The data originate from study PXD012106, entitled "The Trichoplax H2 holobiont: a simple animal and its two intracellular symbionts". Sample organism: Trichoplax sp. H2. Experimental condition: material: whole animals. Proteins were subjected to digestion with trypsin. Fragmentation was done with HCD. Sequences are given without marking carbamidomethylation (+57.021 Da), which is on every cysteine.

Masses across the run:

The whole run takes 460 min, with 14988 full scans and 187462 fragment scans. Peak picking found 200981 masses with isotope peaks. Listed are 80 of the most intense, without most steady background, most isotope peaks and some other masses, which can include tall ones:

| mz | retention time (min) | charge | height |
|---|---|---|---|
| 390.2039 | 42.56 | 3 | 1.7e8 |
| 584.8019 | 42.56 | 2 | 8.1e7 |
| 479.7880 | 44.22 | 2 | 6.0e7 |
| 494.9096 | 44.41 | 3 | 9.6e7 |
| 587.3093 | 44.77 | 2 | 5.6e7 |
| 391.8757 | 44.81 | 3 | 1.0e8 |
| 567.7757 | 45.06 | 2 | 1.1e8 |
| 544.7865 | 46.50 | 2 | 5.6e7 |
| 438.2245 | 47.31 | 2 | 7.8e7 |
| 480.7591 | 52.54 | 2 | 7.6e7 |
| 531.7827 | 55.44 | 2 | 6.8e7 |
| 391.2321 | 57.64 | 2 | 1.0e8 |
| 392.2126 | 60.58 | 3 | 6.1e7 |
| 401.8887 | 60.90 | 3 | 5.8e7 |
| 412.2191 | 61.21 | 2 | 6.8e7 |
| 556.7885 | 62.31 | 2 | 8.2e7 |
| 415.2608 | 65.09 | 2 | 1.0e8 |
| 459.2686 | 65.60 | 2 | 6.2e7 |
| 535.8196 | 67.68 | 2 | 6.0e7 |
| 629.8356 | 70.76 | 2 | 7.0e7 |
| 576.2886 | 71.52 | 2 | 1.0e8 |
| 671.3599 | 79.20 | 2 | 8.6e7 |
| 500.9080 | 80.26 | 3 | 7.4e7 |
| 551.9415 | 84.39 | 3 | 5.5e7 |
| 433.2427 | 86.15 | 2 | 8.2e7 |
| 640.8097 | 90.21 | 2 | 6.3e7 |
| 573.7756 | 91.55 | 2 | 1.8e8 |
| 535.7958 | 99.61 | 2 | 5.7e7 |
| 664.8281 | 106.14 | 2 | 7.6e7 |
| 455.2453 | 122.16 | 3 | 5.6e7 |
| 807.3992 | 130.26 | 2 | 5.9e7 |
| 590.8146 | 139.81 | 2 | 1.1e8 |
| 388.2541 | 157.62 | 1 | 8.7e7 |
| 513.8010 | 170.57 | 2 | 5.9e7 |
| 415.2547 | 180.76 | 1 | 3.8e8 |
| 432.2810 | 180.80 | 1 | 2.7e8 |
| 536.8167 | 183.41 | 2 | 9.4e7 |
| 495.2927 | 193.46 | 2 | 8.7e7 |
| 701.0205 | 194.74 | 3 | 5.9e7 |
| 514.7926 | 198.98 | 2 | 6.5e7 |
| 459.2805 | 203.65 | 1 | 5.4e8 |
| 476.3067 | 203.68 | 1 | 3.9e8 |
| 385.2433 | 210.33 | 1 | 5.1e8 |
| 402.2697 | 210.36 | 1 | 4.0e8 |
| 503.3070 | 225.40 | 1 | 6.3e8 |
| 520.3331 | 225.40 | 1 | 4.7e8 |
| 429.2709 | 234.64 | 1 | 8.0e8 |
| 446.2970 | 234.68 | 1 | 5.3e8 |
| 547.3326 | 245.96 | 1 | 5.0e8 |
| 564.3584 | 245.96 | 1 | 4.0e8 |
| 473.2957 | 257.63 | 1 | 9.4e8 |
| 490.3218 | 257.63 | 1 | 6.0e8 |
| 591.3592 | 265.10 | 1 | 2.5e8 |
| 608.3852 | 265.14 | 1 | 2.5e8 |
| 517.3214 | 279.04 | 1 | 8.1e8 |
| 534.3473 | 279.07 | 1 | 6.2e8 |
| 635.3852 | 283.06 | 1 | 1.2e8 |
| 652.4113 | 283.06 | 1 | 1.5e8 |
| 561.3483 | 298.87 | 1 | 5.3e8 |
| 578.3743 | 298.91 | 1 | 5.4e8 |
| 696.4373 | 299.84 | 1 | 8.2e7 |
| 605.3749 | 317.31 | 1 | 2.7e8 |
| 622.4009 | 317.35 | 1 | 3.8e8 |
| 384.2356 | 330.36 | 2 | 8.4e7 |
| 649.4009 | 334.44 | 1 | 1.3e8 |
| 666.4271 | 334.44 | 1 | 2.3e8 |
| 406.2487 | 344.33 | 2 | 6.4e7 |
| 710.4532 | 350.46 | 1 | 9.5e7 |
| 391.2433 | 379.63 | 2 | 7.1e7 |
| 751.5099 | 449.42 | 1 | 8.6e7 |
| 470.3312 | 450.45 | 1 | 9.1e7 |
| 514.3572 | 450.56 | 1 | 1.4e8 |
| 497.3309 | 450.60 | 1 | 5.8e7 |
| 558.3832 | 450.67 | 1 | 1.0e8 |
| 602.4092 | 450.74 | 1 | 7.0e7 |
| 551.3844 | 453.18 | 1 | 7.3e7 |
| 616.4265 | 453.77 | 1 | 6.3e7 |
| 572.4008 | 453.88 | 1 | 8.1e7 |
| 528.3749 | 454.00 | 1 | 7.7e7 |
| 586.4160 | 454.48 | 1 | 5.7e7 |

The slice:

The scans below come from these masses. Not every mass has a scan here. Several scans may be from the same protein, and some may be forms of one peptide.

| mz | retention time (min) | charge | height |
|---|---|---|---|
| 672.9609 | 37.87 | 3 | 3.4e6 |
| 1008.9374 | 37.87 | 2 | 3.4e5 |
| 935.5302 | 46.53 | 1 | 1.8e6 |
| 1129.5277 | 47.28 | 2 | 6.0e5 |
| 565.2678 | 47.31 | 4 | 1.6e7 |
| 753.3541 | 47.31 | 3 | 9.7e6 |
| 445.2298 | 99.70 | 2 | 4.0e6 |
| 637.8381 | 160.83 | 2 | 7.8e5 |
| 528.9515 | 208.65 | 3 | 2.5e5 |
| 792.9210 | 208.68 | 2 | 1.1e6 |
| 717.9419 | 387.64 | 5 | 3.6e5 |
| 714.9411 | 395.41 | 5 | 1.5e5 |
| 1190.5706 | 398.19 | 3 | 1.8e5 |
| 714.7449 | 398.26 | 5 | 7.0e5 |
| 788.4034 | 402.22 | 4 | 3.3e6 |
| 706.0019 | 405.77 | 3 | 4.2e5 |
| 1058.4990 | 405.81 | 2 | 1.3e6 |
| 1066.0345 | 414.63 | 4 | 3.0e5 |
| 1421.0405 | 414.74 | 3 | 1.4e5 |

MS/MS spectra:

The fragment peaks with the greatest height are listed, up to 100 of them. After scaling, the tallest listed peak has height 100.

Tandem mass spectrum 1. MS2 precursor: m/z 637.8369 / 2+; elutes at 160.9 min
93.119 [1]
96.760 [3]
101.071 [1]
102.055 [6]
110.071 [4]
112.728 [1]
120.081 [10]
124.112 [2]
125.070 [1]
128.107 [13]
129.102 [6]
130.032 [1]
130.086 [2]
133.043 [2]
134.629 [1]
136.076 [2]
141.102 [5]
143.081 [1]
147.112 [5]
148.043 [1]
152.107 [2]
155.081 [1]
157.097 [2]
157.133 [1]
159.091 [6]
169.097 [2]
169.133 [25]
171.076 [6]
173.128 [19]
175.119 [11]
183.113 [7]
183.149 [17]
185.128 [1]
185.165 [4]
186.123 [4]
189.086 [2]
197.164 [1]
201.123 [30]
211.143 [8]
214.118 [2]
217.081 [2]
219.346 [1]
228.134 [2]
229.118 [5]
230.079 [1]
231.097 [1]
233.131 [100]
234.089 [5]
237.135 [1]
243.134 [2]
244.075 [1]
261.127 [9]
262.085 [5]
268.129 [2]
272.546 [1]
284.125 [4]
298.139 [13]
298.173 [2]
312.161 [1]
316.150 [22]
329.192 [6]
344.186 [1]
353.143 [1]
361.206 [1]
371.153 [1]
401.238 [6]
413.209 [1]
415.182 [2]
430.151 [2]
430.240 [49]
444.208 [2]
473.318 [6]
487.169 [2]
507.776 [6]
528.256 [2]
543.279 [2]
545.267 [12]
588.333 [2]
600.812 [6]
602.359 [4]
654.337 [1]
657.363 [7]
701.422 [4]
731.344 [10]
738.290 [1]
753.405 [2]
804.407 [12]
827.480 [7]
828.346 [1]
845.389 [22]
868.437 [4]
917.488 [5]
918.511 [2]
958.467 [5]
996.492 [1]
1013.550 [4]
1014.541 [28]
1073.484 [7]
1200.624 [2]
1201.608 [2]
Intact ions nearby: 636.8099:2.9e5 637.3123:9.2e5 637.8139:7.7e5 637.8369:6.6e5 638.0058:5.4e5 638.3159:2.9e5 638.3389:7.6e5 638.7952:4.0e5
Interpretation: M[Oxidation]IPISENLVDK
Certainty: 0.99
Identified fragments: a2 233.131, y9 1014.541, y7 804.407, b2 261.127, y9 2+ 507.776, E immonium 102.055, y1-H2O 129.102, y1 147.112, y8 917.488, y1-NH3 130.086, internal-ISEN 444.208, y5 588.333, y3 361.206
Probable co-eluting peptide: LPSTELAPGESEVEGLKR (3+), giving y1 175.119, b2 211.143, b3 298.173, y4 473.318, y5 602.359, y11 1200.624

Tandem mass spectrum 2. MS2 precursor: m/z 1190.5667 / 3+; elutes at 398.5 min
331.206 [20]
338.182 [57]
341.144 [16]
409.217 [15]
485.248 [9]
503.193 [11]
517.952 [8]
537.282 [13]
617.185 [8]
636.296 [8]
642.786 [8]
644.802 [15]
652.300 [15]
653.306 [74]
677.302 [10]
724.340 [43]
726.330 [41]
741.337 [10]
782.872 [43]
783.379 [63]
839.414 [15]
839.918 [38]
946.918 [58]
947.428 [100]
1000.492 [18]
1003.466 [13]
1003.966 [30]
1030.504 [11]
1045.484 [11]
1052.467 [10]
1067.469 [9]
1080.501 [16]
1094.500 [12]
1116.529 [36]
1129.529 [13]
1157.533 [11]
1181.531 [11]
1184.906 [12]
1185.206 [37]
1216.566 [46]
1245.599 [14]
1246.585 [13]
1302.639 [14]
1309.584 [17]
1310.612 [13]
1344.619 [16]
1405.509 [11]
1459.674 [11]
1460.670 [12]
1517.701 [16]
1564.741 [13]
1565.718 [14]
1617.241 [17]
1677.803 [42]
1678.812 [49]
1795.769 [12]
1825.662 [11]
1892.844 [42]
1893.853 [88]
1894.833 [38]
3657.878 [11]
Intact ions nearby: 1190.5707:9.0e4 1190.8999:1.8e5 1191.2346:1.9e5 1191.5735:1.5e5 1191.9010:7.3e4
Interpretation: SHLAQDSNNIHAYIIPAGDAHQSEYIAPYSMR
Certainty: 0.99
Identified fragments: y17 M+1 1893.853, y5 653.306, b14 2+ M+1 783.379, y17 2+ 946.918, b3 338.182, b15 M+1 1678.812, y10 1216.566, y6 724.340, b14 2+ 782.872, y17 1892.844, b15 1677.803, b13 2+ 726.330, y18 2+ M+1 1003.966, y8 1000.492, internal-PAGD 341.144, b10 1080.501, y11 1344.619, b12 2+ 644.802, b6 652.300, b15 2+ 839.414, b4 409.217, y22 2+ 1245.599, y18 2+ 1003.466, b5 537.282, y9 1129.529, b14 1564.741, y16 1795.769, y26 2+ 1459.674, y12 2+ 741.337, internal-IHAY 485.248, b12-NH3 2+ 636.296

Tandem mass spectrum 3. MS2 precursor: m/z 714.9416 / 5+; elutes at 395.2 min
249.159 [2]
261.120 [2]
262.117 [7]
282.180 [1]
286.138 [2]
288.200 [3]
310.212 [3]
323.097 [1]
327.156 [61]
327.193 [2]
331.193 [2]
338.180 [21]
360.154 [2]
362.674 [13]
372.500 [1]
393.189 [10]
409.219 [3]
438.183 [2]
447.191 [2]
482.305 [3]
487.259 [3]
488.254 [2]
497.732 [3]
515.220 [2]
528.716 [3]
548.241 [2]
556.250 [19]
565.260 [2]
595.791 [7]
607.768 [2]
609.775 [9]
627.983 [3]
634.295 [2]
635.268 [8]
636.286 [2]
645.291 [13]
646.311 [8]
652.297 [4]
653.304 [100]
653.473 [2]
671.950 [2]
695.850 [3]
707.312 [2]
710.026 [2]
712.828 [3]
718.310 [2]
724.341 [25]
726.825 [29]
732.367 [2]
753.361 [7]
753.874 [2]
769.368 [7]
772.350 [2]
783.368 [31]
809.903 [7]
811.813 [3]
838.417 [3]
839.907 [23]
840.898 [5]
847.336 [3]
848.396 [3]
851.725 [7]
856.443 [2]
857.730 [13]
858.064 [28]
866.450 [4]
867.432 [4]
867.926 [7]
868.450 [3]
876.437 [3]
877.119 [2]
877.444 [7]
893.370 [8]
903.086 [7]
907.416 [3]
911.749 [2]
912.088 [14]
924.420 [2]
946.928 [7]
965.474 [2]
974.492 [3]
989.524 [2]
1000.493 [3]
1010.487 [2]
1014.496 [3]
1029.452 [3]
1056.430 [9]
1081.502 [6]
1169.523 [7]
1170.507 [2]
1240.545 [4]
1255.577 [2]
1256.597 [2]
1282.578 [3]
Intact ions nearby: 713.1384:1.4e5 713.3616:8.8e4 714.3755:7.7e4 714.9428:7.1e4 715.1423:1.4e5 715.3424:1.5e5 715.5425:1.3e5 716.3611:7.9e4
Against scan 2, the neutral mass is about 0.99 Da heavier. The peaks in common include that scan's b3, b4, b6, y5, y6, y8 and y17 2+. Shifted by that mass, divided by the ion's charge: that scan's b12 2+ to 645.291, b13 2+ to 726.825, b14 2+ to 783.368, b15 2+ to 839.907.
Interpretation: SHLAQDSNN[Deamidated]IHAYIIPAGDAHQSEYIAPYSMR
Certainty: 0.50
Next best: SHLAQDSN[Deamidated]NIHAYIIPAGDAHQSEYIAPYSMR (0.45)
The doubt is over which residue is modified.
Identified fragments (first sequence): y5 653.304, y5 2+ 327.156, b14 2+ 783.368, b13 2+ 726.825, b24 3+ M+1 858.064, y6 724.341, b15 2+ 839.907, b3 338.180, y4 556.250, b25 3+ 912.088, y6 2+ 362.674, b12 2+ 645.291, b24 3+ 857.730, y3 393.189, b11 2+ 609.775, b6-NH3 635.268, y17 2+ 946.928, b6 652.297, y8 1000.493, b4 409.219, b13-NH3 2+ 718.310, b6-H2O 634.295, internal-PY 261.120, y6-NH3 707.312, internal-IPA 282.180

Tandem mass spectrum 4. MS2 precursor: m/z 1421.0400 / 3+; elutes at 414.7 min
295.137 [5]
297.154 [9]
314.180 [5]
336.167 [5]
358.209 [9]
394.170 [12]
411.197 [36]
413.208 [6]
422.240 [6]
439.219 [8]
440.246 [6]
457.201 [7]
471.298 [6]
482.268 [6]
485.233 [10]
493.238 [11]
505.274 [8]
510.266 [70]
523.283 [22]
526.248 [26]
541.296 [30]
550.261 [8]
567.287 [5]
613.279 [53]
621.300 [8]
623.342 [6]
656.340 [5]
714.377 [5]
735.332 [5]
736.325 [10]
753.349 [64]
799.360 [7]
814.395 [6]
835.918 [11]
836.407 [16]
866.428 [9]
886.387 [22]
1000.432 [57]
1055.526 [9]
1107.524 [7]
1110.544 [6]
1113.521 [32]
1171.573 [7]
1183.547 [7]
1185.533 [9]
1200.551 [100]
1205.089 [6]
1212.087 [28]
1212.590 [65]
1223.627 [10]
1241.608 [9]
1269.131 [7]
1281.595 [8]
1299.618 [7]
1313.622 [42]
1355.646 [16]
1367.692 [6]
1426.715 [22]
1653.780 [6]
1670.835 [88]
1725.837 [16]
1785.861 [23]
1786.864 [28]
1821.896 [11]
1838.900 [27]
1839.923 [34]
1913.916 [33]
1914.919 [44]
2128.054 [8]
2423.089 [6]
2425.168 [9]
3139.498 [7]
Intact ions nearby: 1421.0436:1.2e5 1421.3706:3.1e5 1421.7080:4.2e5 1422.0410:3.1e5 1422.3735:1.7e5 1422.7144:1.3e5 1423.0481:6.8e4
Interpretation: AGLPTTPSQTTWLNQELPAGANVGADPFLLSINSWSSYEK
Certainty: 0.90
Identified fragments: y10 1200.551, y14 1670.835, internal-PAGANV 510.266, y23 2+ M+1 1212.590, y8 1000.432, y5 613.279, y17 M+1 1914.919, y11 1313.622, internal-PAGAN 411.197, y17 1913.916, y9 1113.521, b6 541.296, y23 2+ 1212.087, y15 M+1 1786.864, b17 1838.900, y4 526.248, y15 1785.861, y7 886.387, y12 1426.715, b6-H2O 523.283, b16 1725.837, b9-NH3 836.407, y14 2+ 835.918, b17-NH3 1821.896, internal-LNQE 485.233, b12 1241.608, b11 1055.526, internal-PFL 358.209, internal-PAGA 297.154, y3 439.219, y6 799.360, b5 440.246, internal-PFLL 471.298, b5-H2O 422.240

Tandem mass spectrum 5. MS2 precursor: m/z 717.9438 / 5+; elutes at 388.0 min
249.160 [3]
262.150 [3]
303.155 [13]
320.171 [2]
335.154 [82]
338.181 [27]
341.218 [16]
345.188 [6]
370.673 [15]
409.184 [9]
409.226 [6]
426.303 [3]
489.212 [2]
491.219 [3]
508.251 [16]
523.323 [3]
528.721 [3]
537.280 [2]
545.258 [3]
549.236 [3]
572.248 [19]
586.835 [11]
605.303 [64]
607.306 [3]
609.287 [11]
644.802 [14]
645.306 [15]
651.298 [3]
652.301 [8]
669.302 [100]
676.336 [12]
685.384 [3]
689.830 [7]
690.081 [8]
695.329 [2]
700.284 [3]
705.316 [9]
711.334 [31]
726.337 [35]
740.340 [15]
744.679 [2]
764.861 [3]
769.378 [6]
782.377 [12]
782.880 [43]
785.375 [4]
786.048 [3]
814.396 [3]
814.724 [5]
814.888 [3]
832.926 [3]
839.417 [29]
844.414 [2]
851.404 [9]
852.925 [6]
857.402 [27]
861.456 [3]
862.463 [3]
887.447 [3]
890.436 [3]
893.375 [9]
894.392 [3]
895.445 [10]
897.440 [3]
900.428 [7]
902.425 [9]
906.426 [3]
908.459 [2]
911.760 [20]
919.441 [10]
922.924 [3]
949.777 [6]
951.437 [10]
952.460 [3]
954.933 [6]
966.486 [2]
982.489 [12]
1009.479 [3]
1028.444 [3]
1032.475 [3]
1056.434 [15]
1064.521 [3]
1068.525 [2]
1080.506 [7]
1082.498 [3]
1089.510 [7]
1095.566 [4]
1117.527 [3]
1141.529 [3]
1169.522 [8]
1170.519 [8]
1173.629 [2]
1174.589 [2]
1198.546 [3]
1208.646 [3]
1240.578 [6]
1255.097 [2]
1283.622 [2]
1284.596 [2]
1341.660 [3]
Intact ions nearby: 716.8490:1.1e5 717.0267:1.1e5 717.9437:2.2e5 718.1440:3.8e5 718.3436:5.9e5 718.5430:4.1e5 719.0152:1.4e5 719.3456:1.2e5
Against scan 2, this peptide measures about 16.00 Da heavier. Recurring here: scan 2's b4, b5, b6, b10, b12 2+, b13 2+, b14 2+ and b15 2+. Moved by the same mass, divided by the ion's charge: scan 2's y5 to 669.302, y6 to 740.340, y17 2+ to 954.933.
Interpretation: SHLAQDSNNIHAYIIPAGDAHQSEYIAPYSM[Oxidation]R
Certainty: 0.99
Identified fragments: y5 669.302, y5 2+ 335.154, y5-CH4SO 605.303, b14 2+ 782.880, b13 2+ 726.337, b15 2+ 839.417, b3 338.181, b24 3+ 857.402, b25 3+ 911.760, y4 572.248, y4-CH4SO 508.251, b12 2+ M+1 645.306, y6 740.340, y6 2+ 370.673, b12 2+ 644.802, y5-CH4SO 2+ 303.155, y6-CH4SO 676.336, b11 2+ 609.287, y3 409.184, b6 652.301, b10 1080.506, y3-CH4SO 345.188, y17 2+ 954.933, y25 3+ 949.777, b4 409.226, b23 3+ M+1 814.724, b22 3+ 785.375, b23 3+ 814.396, b19 2+ 1009.479, y5-H2O 651.298, b5 537.280, b3-H2O 320.171

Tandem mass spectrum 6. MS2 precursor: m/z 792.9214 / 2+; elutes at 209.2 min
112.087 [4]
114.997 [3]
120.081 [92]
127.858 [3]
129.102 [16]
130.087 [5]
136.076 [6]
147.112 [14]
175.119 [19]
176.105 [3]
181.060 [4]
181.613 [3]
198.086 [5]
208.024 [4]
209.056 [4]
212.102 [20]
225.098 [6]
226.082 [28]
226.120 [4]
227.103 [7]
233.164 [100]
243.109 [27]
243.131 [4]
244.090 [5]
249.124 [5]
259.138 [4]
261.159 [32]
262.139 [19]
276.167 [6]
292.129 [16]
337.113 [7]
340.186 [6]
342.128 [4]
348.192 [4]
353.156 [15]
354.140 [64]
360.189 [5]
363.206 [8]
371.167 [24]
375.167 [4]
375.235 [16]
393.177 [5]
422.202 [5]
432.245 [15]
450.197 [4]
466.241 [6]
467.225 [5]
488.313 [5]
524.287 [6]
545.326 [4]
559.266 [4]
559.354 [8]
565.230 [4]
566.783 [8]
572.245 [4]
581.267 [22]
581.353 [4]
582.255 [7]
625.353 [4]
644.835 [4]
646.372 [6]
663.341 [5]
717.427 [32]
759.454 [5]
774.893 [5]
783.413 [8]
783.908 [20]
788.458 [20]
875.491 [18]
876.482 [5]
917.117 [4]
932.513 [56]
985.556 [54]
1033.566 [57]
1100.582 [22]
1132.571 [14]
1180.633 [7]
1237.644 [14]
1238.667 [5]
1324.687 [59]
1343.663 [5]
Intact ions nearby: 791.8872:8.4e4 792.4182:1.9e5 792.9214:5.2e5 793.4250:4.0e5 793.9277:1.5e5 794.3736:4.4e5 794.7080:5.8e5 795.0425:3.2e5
Interpretation: FISGFTGSAGTAIVTR
Certainty: 0.99
Identified fragments: a2 233.164, F immonium 120.081, y14 1324.687, y11 1033.566, y10 932.513, y7 717.427, b2 261.159, precursor-H2O 2+ 783.908, y8 788.458, y1 175.119, y9 875.491, internal-SGF 292.129, y3 375.235, y13 1237.644, y5 559.354, y12 1180.633, y2 276.167, internal-SGFT 393.177, y4 488.313, internal-FT 249.124, b3 348.192, y2-NH3 259.138, R-NH3 immonium 112.087
Probable co-eluting peptide: QNQLDPELTLAVDK (2+), giving y1 147.112, b2 243.109, y2 262.139, b3 371.167, y4 432.245, y5 545.326, y6 646.372, y9 985.556, y10 1100.582

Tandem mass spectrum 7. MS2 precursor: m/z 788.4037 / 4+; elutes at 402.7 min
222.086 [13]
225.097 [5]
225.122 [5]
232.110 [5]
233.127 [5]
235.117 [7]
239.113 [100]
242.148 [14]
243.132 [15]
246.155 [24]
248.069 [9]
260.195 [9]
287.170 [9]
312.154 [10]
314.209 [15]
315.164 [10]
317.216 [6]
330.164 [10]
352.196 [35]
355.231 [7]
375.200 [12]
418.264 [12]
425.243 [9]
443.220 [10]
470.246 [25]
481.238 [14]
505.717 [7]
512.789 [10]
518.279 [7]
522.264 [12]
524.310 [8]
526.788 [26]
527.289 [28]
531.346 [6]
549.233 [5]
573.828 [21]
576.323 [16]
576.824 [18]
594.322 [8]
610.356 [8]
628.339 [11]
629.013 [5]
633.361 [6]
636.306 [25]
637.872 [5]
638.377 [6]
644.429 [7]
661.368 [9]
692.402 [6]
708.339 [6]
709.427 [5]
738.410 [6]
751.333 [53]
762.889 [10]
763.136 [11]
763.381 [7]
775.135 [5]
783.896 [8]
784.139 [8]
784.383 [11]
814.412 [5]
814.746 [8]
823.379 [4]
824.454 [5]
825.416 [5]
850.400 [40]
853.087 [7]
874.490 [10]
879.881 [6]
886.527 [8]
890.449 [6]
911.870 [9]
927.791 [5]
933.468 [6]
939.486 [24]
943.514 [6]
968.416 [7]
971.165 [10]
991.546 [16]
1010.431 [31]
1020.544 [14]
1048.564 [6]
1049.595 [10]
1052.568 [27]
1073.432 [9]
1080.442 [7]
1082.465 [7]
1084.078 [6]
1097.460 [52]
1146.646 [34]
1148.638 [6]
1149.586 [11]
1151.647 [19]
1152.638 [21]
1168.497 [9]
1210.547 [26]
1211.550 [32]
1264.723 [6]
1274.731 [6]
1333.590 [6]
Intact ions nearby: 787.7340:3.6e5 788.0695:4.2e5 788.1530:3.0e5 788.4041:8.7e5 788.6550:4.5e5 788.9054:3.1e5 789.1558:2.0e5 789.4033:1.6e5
Interpretation: THLELDNCANPHCITVKPYNQILTGIK isolated at M+1
Certainty: 0.99
Identified fragments: b2 239.113, b3 352.196, y10 1146.646, y10 2+ 573.828, y17 2+ 991.546, y6-NH3 2+ 314.209, b4 481.238, y4 418.264, y26 4+ M+1 763.136, y26 4+ 762.889, y25 3+ 971.165, y9 1049.595, y15 2+ 874.490, y2 260.195, y17 3+ 661.368, b10 1168.497, precursor-NH3 4+ 783.896, b5 594.322, y8 886.527, y21 3+ M+1 814.746, y26 4+ M+2 763.381, y6 644.429, internal-QIL 355.231, y18 2+ 1048.564, y24 3+ 933.468, y11 1274.731, y11 2+ M+1 638.377, y5 531.346, y23 3+ 890.449, y19 2+ 1084.078, y3 317.216, b15-H2O 2+ 879.881, y16 3+ 629.013, y11 2+ 637.872, y21 3+ 814.412, b7 823.379

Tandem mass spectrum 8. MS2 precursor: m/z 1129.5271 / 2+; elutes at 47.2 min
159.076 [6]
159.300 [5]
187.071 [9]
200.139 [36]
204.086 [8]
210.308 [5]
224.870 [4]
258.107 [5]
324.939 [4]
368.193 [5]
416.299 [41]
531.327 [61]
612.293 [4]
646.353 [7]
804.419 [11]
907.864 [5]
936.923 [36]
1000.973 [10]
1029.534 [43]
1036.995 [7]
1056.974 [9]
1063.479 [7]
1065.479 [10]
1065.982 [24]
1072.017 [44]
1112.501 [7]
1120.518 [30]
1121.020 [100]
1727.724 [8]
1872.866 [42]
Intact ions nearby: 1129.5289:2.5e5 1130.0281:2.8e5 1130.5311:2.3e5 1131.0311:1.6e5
Interpretation: DAAKPECSQNQPQGTDDRLK
Certainty: 0.99
Identified fragments: precursor-NH3 2+ 1121.020, y4 531.327, y19 2+ 1072.017, y9 1029.534, y16 1872.866, y3 416.299, y16 2+ 936.923, internal-AK 200.139, precursor-H2O 2+ 1120.518, y7 804.419, y17 2+ 1000.973, b2 187.071, b16 1727.724, y5 646.353, y19-NH3 2+ 1063.479, a2 159.076, b3 258.107, b4-H2O 368.193, b6 612.293

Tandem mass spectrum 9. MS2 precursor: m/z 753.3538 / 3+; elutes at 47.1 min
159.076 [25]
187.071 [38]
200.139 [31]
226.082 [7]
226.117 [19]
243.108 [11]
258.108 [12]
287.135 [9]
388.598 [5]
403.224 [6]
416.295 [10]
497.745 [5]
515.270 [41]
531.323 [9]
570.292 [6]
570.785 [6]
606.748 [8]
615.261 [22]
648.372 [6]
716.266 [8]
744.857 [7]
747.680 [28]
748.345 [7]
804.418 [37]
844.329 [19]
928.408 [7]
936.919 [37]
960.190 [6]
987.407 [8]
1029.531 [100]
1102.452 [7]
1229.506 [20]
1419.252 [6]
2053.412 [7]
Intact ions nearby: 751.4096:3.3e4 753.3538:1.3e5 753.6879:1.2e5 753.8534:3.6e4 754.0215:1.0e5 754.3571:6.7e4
Same neutral mass as scan 8, at another charge and at about the same time. Recurring here: scan 8's b2, b3, y3, y4, y7, y9 and y16 2+.
Interpretation: DAAKPECSQNQPQGTDDRLK
Certainty: 0.90
Identified fragments: y9 1029.531, y9 2+ 515.270, b2 187.071, y16 2+ 936.919, y7 804.418, y3-NH3 2+ 200.139, precursor-NH3 3+ 747.680, a2 159.076, b11 2+ 615.261, b11 1229.506, internal-QP 226.117, b3 258.108, internal-QN 243.108, y3 416.295, y4 531.323, internal-QGT 287.135, b11-NH3 2+ 606.748, b9 987.407, internal-PECSQN 716.266, y16-NH3 2+ 928.408, y10-NH3 2+ 570.785, y10-H2O 2+ 570.292

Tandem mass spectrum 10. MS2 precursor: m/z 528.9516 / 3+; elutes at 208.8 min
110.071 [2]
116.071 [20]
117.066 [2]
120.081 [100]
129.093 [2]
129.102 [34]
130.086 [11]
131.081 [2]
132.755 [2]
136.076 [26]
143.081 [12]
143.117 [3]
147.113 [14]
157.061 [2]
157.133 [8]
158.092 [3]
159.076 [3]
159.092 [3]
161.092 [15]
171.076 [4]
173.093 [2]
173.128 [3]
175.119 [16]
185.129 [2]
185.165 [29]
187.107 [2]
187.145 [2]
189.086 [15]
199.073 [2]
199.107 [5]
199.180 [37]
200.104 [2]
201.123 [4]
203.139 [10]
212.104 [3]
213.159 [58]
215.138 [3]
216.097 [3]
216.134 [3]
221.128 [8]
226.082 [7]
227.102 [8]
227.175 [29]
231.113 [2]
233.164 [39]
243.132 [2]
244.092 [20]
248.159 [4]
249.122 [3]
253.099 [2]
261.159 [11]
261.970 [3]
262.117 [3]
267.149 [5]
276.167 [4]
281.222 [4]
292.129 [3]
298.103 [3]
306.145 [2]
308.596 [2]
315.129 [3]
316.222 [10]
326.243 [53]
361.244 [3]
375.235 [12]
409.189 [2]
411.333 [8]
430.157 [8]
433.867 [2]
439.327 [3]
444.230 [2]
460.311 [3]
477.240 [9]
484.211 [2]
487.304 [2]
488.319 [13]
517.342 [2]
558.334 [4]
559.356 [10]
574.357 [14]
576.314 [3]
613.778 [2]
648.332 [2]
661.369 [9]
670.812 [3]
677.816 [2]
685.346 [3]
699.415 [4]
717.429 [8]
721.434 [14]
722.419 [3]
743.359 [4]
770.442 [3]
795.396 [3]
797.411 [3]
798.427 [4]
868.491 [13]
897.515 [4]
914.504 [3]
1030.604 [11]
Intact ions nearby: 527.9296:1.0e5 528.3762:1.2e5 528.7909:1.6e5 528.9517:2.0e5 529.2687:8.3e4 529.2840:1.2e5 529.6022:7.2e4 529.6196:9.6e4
Same neutral mass as scan 6, in a different charge state and at about the same time. Shared peaks include scan 6's b2, y1, y2, y3, y4, y5 and y7.
Interpretation: FISGFTGSAGTAIVTR
Certainty: 0.90
Identified fragments: F immonium 120.081, a2 233.164, y1 175.119, y4 488.319, y3 375.235, b2 261.159, y5 559.356, y7 717.429, y7-H2O 699.415, y2 276.167, y10-H2O 914.504, internal-GSA 216.097, internal-SGF 292.129, y1-NH3 158.092, internal-GFT 306.145
Probable co-eluting peptide: STFFNVLTK (2+), giving y1 147.113, b2 189.086, y2 248.159, y3 361.244, y4 460.311, y5 574.357, y7 868.491

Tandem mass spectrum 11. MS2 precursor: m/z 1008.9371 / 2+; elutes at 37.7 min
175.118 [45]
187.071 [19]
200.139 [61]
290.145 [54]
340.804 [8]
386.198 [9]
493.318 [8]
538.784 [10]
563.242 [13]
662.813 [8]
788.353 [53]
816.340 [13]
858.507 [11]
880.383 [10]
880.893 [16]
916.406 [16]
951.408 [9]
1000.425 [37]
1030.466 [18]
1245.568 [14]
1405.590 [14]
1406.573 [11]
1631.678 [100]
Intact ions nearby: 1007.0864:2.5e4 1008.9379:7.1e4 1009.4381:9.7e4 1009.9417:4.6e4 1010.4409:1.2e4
Relative to scan 9, the neutral mass is about 241.18 Da lighter. Recurring here: that scan's b2. Moved by the same mass, divided by the ion's charge: scan 9's y3 to 175.118 (y1 here), y4 to 290.145 (y2 here), y7 to 563.242 (y5 here), y9 to 788.353 (y7 here), y16 2+ to 816.340 (y14 2+ here).
Interpretation: DAAKPECSQNQPQGTDDR
Certainty: 0.99
Identified fragments: y14 1631.678, internal-AK 200.139, y2 290.145, y7 788.353, y1 175.118, precursor-NH3 2+ 1000.425, b2 187.071, y9 1030.466, y15 2+ M+1 880.893, y8 916.406, y12 1405.590, y11 1245.568, y5 563.242, y14 2+ 816.340, y15 2+ 880.383, b4 386.198, y17 2+ 951.408

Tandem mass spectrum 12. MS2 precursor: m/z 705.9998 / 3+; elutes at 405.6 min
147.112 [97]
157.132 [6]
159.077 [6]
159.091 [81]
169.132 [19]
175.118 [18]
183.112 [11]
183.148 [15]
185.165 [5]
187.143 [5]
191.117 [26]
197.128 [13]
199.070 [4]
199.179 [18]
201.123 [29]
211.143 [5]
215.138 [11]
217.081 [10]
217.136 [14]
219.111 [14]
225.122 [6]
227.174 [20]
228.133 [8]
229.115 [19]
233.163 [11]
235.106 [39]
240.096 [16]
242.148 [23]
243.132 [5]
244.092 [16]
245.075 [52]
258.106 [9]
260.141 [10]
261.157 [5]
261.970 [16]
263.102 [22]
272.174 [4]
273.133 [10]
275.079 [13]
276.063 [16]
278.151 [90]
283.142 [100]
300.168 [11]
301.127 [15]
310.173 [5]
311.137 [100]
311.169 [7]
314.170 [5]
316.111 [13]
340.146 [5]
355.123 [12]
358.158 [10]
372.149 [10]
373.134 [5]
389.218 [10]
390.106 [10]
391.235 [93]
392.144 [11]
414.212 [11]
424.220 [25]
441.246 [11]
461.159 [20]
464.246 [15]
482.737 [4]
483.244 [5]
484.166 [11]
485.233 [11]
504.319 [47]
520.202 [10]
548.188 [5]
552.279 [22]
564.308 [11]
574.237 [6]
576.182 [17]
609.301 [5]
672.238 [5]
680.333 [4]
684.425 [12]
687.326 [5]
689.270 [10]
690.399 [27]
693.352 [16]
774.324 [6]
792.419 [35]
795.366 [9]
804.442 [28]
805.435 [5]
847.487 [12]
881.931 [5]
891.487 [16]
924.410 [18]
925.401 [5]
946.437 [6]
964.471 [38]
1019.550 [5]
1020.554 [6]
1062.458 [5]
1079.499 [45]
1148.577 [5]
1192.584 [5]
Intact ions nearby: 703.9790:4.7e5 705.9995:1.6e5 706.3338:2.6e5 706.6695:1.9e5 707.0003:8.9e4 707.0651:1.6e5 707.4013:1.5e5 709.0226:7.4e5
Interpretation: YFLQGADELDCNWILMK
Certainty: 0.99
Identified fragments: b2 311.137, a2 283.142, y1 147.112, y3 391.235, y2 278.151, W immonium 159.091, internal-DE 245.075, y4 504.319, y8 1079.499, y7 964.471, internal-LD-CO 201.123, y6 804.442, y5 690.399, b3 424.220, internal-LQ 242.148, b4 552.279, internal-IL 227.174, internal-CNW 461.159, internal-LD 229.115, b8 924.410, internal-IL-CO 199.179, internal-DCNW 576.182, internal-GAD 244.092, internal-DC 276.063, internal-NW 301.127, internal-ADE 316.111, internal-CN 275.079, internal-EL-CO 215.138, internal-WI 300.168, internal-FL-CO 233.163, internal-NWI 414.212, y2-H2O 260.141, internal-DEL 358.158, internal-DCN 390.106, internal-FLQ 389.218, internal-QGAD 372.149, internal-NW-CO 273.133, internal-DE-CO 217.081, b7 795.366, internal-EL-H2O 225.122, internal-FL 261.157, internal-DEL-H2O 340.146, internal-GADE 373.134, b5 609.301, y8-NH3 1062.458, y9 1192.584, internal-EL 243.132, b6 680.333, y7 2+ 482.737, internal-WI-CO 272.174

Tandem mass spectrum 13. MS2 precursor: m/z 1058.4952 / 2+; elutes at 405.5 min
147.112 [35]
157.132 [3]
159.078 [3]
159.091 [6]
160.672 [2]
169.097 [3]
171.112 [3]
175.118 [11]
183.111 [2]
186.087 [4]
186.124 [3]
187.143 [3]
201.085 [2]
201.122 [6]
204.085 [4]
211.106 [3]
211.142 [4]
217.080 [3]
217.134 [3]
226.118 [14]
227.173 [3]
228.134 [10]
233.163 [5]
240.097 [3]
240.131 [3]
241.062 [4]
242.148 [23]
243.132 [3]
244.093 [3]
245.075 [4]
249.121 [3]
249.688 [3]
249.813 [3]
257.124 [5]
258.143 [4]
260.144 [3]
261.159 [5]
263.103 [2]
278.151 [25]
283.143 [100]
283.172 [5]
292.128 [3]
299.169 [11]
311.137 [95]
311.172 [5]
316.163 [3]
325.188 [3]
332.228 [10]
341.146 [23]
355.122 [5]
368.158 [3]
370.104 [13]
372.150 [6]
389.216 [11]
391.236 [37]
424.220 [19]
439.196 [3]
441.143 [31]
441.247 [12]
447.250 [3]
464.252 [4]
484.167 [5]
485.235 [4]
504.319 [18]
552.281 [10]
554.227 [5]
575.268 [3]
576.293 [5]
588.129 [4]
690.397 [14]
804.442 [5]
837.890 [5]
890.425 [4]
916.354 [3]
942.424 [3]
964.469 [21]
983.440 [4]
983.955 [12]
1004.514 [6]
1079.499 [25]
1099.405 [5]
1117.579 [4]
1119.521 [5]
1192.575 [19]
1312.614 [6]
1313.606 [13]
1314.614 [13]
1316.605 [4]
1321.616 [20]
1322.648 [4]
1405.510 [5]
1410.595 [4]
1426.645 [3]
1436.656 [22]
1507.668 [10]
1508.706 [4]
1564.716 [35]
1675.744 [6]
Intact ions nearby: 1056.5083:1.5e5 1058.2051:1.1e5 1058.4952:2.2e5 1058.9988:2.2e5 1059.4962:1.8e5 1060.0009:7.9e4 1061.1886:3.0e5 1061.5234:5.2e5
Same neutral mass as scan 12, at another charge and at about the same time. Shared peaks include that scan's y2, y3, y4, y5, y6, y7, y8 and y9.
Interpretation: YFLQGADELDCNWILMK
Certainty: 0.99
Identified fragments: a2 283.143, b2 311.137, y3 391.236, y1 147.112, y13 1564.716, y8 1079.499, y2 278.151, internal-LQ 242.148, y11 1436.656, y7 964.469, y10 1321.616, y9 1192.575, b3 424.220, y4 504.319, y5 690.397, internal-LQG 299.169, internal-FLQ 389.216, b4 552.281, y12 1507.668, y14-NH3 1675.744, W immonium 159.091, internal-QGAD 372.150, internal-FL 261.159, internal-FL-CO 233.163, y14-H2O 2+ 837.890, y6 804.442, internal-QGA 257.124, internal-DE 245.075, internal-QG 186.087, internal-DE-CO 217.080, internal-GAD 244.093, internal-EL 243.132, internal-IL 227.173, y2-H2O 260.144

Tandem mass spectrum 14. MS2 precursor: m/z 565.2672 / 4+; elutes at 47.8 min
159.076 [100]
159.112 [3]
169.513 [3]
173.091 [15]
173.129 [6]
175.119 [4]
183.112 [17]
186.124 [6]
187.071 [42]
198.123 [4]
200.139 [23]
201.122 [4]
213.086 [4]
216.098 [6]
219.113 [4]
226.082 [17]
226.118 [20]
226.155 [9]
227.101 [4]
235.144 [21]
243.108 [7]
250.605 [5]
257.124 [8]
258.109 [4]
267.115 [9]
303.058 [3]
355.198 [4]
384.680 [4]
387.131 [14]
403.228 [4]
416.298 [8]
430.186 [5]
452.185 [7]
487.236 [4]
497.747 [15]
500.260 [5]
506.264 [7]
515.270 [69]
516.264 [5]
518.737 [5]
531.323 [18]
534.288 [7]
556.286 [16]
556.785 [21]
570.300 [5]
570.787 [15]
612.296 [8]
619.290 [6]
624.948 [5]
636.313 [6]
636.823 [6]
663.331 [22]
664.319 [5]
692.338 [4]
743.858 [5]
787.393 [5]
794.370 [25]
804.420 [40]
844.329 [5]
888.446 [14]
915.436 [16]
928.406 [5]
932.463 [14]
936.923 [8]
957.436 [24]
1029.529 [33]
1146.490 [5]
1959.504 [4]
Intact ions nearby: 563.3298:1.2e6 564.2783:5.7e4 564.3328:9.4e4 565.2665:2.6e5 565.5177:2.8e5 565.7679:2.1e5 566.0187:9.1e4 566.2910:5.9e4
The same neutral mass as scan 8, at another charge. The peaks in common include scan 8's b2, b3, b6, y3, y4, y7, y9 and y16 2+.
Interpretation: DAAKPECSQNQPQGTDDRLK
Certainty: 0.99
Identified fragments: a2 159.076, y9 2+ 515.270, b2 187.071, y7 804.420, y9 1029.529, y3-NH3 2+ 200.139, internal-QP 226.118, y4 531.323, y8-NH3 915.436, y10-NH3 2+ 570.787, y8 932.463, internal-PEC 387.131, internal-KP 226.155, y3 416.298, y16 2+ 936.923, b6 612.296, y9-H2O 2+ 506.264, internal-QN 243.108, internal-SQ 216.098, y11 2+ 636.313, y16-NH3 2+ 928.406, b8 2+ 430.186, y10-H2O 2+ 570.300, y16 3+ 624.948, y13 2+ 743.858, y7-NH3 787.393, b3 258.109, internal-PE 227.101, internal-QP-CO 198.123, internal-KPE 355.198

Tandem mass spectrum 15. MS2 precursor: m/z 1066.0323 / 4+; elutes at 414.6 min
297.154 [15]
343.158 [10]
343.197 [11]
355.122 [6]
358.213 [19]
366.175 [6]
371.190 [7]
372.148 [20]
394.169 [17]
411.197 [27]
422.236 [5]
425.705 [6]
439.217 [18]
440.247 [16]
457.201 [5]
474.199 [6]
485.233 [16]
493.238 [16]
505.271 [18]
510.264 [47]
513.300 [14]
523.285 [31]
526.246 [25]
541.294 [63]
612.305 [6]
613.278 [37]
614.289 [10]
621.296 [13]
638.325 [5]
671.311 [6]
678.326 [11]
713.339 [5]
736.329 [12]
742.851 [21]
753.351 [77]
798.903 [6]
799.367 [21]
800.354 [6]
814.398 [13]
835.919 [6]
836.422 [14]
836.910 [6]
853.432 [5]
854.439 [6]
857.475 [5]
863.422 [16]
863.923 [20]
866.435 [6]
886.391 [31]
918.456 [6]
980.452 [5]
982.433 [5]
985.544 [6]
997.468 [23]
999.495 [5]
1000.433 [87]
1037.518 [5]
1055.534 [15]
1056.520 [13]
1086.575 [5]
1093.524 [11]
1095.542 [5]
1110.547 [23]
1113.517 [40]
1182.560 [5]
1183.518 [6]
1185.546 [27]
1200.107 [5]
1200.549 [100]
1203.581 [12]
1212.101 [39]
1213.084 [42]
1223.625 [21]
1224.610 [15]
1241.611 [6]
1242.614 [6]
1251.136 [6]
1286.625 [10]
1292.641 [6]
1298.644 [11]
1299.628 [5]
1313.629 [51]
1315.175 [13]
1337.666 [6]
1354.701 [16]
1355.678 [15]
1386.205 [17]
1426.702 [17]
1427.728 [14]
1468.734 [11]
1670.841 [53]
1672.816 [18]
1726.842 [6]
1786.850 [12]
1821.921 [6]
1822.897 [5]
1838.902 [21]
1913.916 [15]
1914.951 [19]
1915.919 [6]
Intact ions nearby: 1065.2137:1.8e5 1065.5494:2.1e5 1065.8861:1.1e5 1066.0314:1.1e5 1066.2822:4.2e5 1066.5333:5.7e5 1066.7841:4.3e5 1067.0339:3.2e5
The same neutral mass as scan 4, in a different charge state and at about the same time. Recurring here: that scan's y9, y10, y11, y12, y14, y14 2+, y17 and y23 2+.
Interpretation: AGLPTTPSQTTWLNQELPAGANVGADPFLLSINSWSSYEK
Certainty: 0.99
Identified fragments: y10 1200.549, y8 1000.433, b6 541.294, y14 1670.841, y11 1313.629, internal-PAGANV 510.264, y9 1113.517, y23 2+ 1212.101, y5 613.278, y7 886.391, b6-H2O 523.285, internal-PAGAN 411.197, y4 526.246, y6 799.367, b17 1838.902, internal-NQE 372.148, internal-PFL 358.213, y3 439.217, y12 1426.702, b5 440.247, internal-LNQE 485.233, b13 1354.701, b11 1055.534, y17 1913.916, internal-PAGA 297.154, b9-NH3 836.422, a6 513.300, y23-NH3 2+ 1203.581, b14 1468.734, internal-VGAD 343.158, internal-QEL 371.190, y14 2+ 835.919, b12 M+1 1242.614, b13-NH3 1337.666, b12 1241.611, y10-NH3 1183.518, b11-H2O 1037.518, y8-H2O 982.433, b9 853.432, b5-H2O 422.236

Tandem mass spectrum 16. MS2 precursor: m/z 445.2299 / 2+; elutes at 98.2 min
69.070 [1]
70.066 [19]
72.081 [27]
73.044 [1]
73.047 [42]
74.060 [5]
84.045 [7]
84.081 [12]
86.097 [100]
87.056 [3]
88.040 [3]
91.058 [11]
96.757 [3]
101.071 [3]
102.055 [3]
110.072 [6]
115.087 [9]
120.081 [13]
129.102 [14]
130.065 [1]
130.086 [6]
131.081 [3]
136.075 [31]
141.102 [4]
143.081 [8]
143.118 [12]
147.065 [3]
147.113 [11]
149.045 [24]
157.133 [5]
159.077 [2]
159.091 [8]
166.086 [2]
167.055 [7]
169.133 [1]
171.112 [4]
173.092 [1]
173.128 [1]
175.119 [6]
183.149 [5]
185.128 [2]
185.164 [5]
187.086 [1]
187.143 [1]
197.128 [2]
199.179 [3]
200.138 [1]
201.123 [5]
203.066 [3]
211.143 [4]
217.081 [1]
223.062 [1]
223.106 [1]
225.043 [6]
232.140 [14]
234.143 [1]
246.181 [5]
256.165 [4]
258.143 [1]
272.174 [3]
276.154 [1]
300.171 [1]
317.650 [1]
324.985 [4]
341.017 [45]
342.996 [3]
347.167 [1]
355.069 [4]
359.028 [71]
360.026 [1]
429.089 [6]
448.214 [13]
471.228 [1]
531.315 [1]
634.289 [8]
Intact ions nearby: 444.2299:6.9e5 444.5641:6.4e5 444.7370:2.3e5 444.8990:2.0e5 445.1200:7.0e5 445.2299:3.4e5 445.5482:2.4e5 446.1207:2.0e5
Interpretation: AALWTDGR
Certainty: 0.99
Identified fragments: L/I immonium 86.097, y2 232.140, y4 448.214, a2 115.087, b2 143.081, W immonium 159.091, y5 634.289, y1 175.119, T immonium 74.060, b3 256.165, D immonium 88.040, y3 347.167, y5 2+ 317.650

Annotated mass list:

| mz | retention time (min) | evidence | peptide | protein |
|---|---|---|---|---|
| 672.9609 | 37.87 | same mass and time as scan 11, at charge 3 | DAAKPECSQNQPQGTDDR | Xaa-Pro aminopeptidase 1 (B3SBN7) |
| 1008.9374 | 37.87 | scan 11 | DAAKPECSQNQPQGTDDR | Xaa-Pro aminopeptidase 1 (B3SBN7) |
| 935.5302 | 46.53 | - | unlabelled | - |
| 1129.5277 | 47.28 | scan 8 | DAAKPECSQNQPQGTDDRLK | Xaa-Pro aminopeptidase 1 (B3SBN7) |
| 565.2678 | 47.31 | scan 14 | DAAKPECSQNQPQGTDDRLK | Xaa-Pro aminopeptidase 1 (B3SBN7) |
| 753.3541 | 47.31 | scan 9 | DAAKPECSQNQPQGTDDRLK | Xaa-Pro aminopeptidase 1 (B3SBN7) |
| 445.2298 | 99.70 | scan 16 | AALWTDGR | Xaa-Pro aminopeptidase 1 (B3SBN7) |
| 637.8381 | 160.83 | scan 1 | M[Oxidation]IPISENLVDK | Xaa-Pro aminopeptidase 1 (B3SBN7) |
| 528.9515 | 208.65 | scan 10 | FISGFTGSAGTAIVTR | Xaa-Pro aminopeptidase 1 (B3SBN7) |
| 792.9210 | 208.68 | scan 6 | FISGFTGSAGTAIVTR | Xaa-Pro aminopeptidase 1 (B3SBN7) |
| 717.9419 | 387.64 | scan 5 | SHLAQDSNNIHAYIIPAGDAHQSEYIAPYSM[Oxidation]R | Xaa-Pro aminopeptidase 1 (B3SBN7) |
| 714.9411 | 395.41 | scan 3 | SHLAQDSNN[Deamidated]IHAYIIPAGDAHQSEYIAPYSMR (site uncertain) | Xaa-Pro aminopeptidase 1 (B3SBN7) |
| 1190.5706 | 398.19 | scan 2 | SHLAQDSNNIHAYIIPAGDAHQSEYIAPYSMR | Xaa-Pro aminopeptidase 1 (B3SBN7) |
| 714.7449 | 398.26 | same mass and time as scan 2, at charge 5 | SHLAQDSNNIHAYIIPAGDAHQSEYIAPYSMR | Xaa-Pro aminopeptidase 1 (B3SBN7) |
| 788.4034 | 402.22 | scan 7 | THLELDNCANPHCITVKPYNQILTGIK isolated at M+1 | Xaa-Pro aminopeptidase 1 (B3SBN7) |
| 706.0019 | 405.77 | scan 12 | YFLQGADELDCNWILMK | Xaa-Pro aminopeptidase 1 (B3SBN7) |
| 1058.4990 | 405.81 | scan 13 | YFLQGADELDCNWILMK | Xaa-Pro aminopeptidase 1 (B3SBN7) |
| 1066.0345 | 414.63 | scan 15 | AGLPTTPSQTTWLNQELPAGANVGADPFLLSINSWSSYEK | Xaa-Pro aminopeptidase 1 (B3SBN7) |
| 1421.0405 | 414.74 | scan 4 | AGLPTTPSQTTWLNQELPAGANVGADPFLLSINSWSSYEK | Xaa-Pro aminopeptidase 1 (B3SBN7) |

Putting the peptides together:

- Scans 1, 2, 3, 4, 5, 6, 7, 8, 9, 10, 11, 12, 13, 14, 15 and 16: 9 peptides of Xaa-Pro aminopeptidase 1 (TRIADDRAFT_64367, B3SBN7, Trichoplax adhaerens). These scans cover residues 23-42, 46-77, 80-95, 98-162, 171-181 and 277-303 of its 690 residues.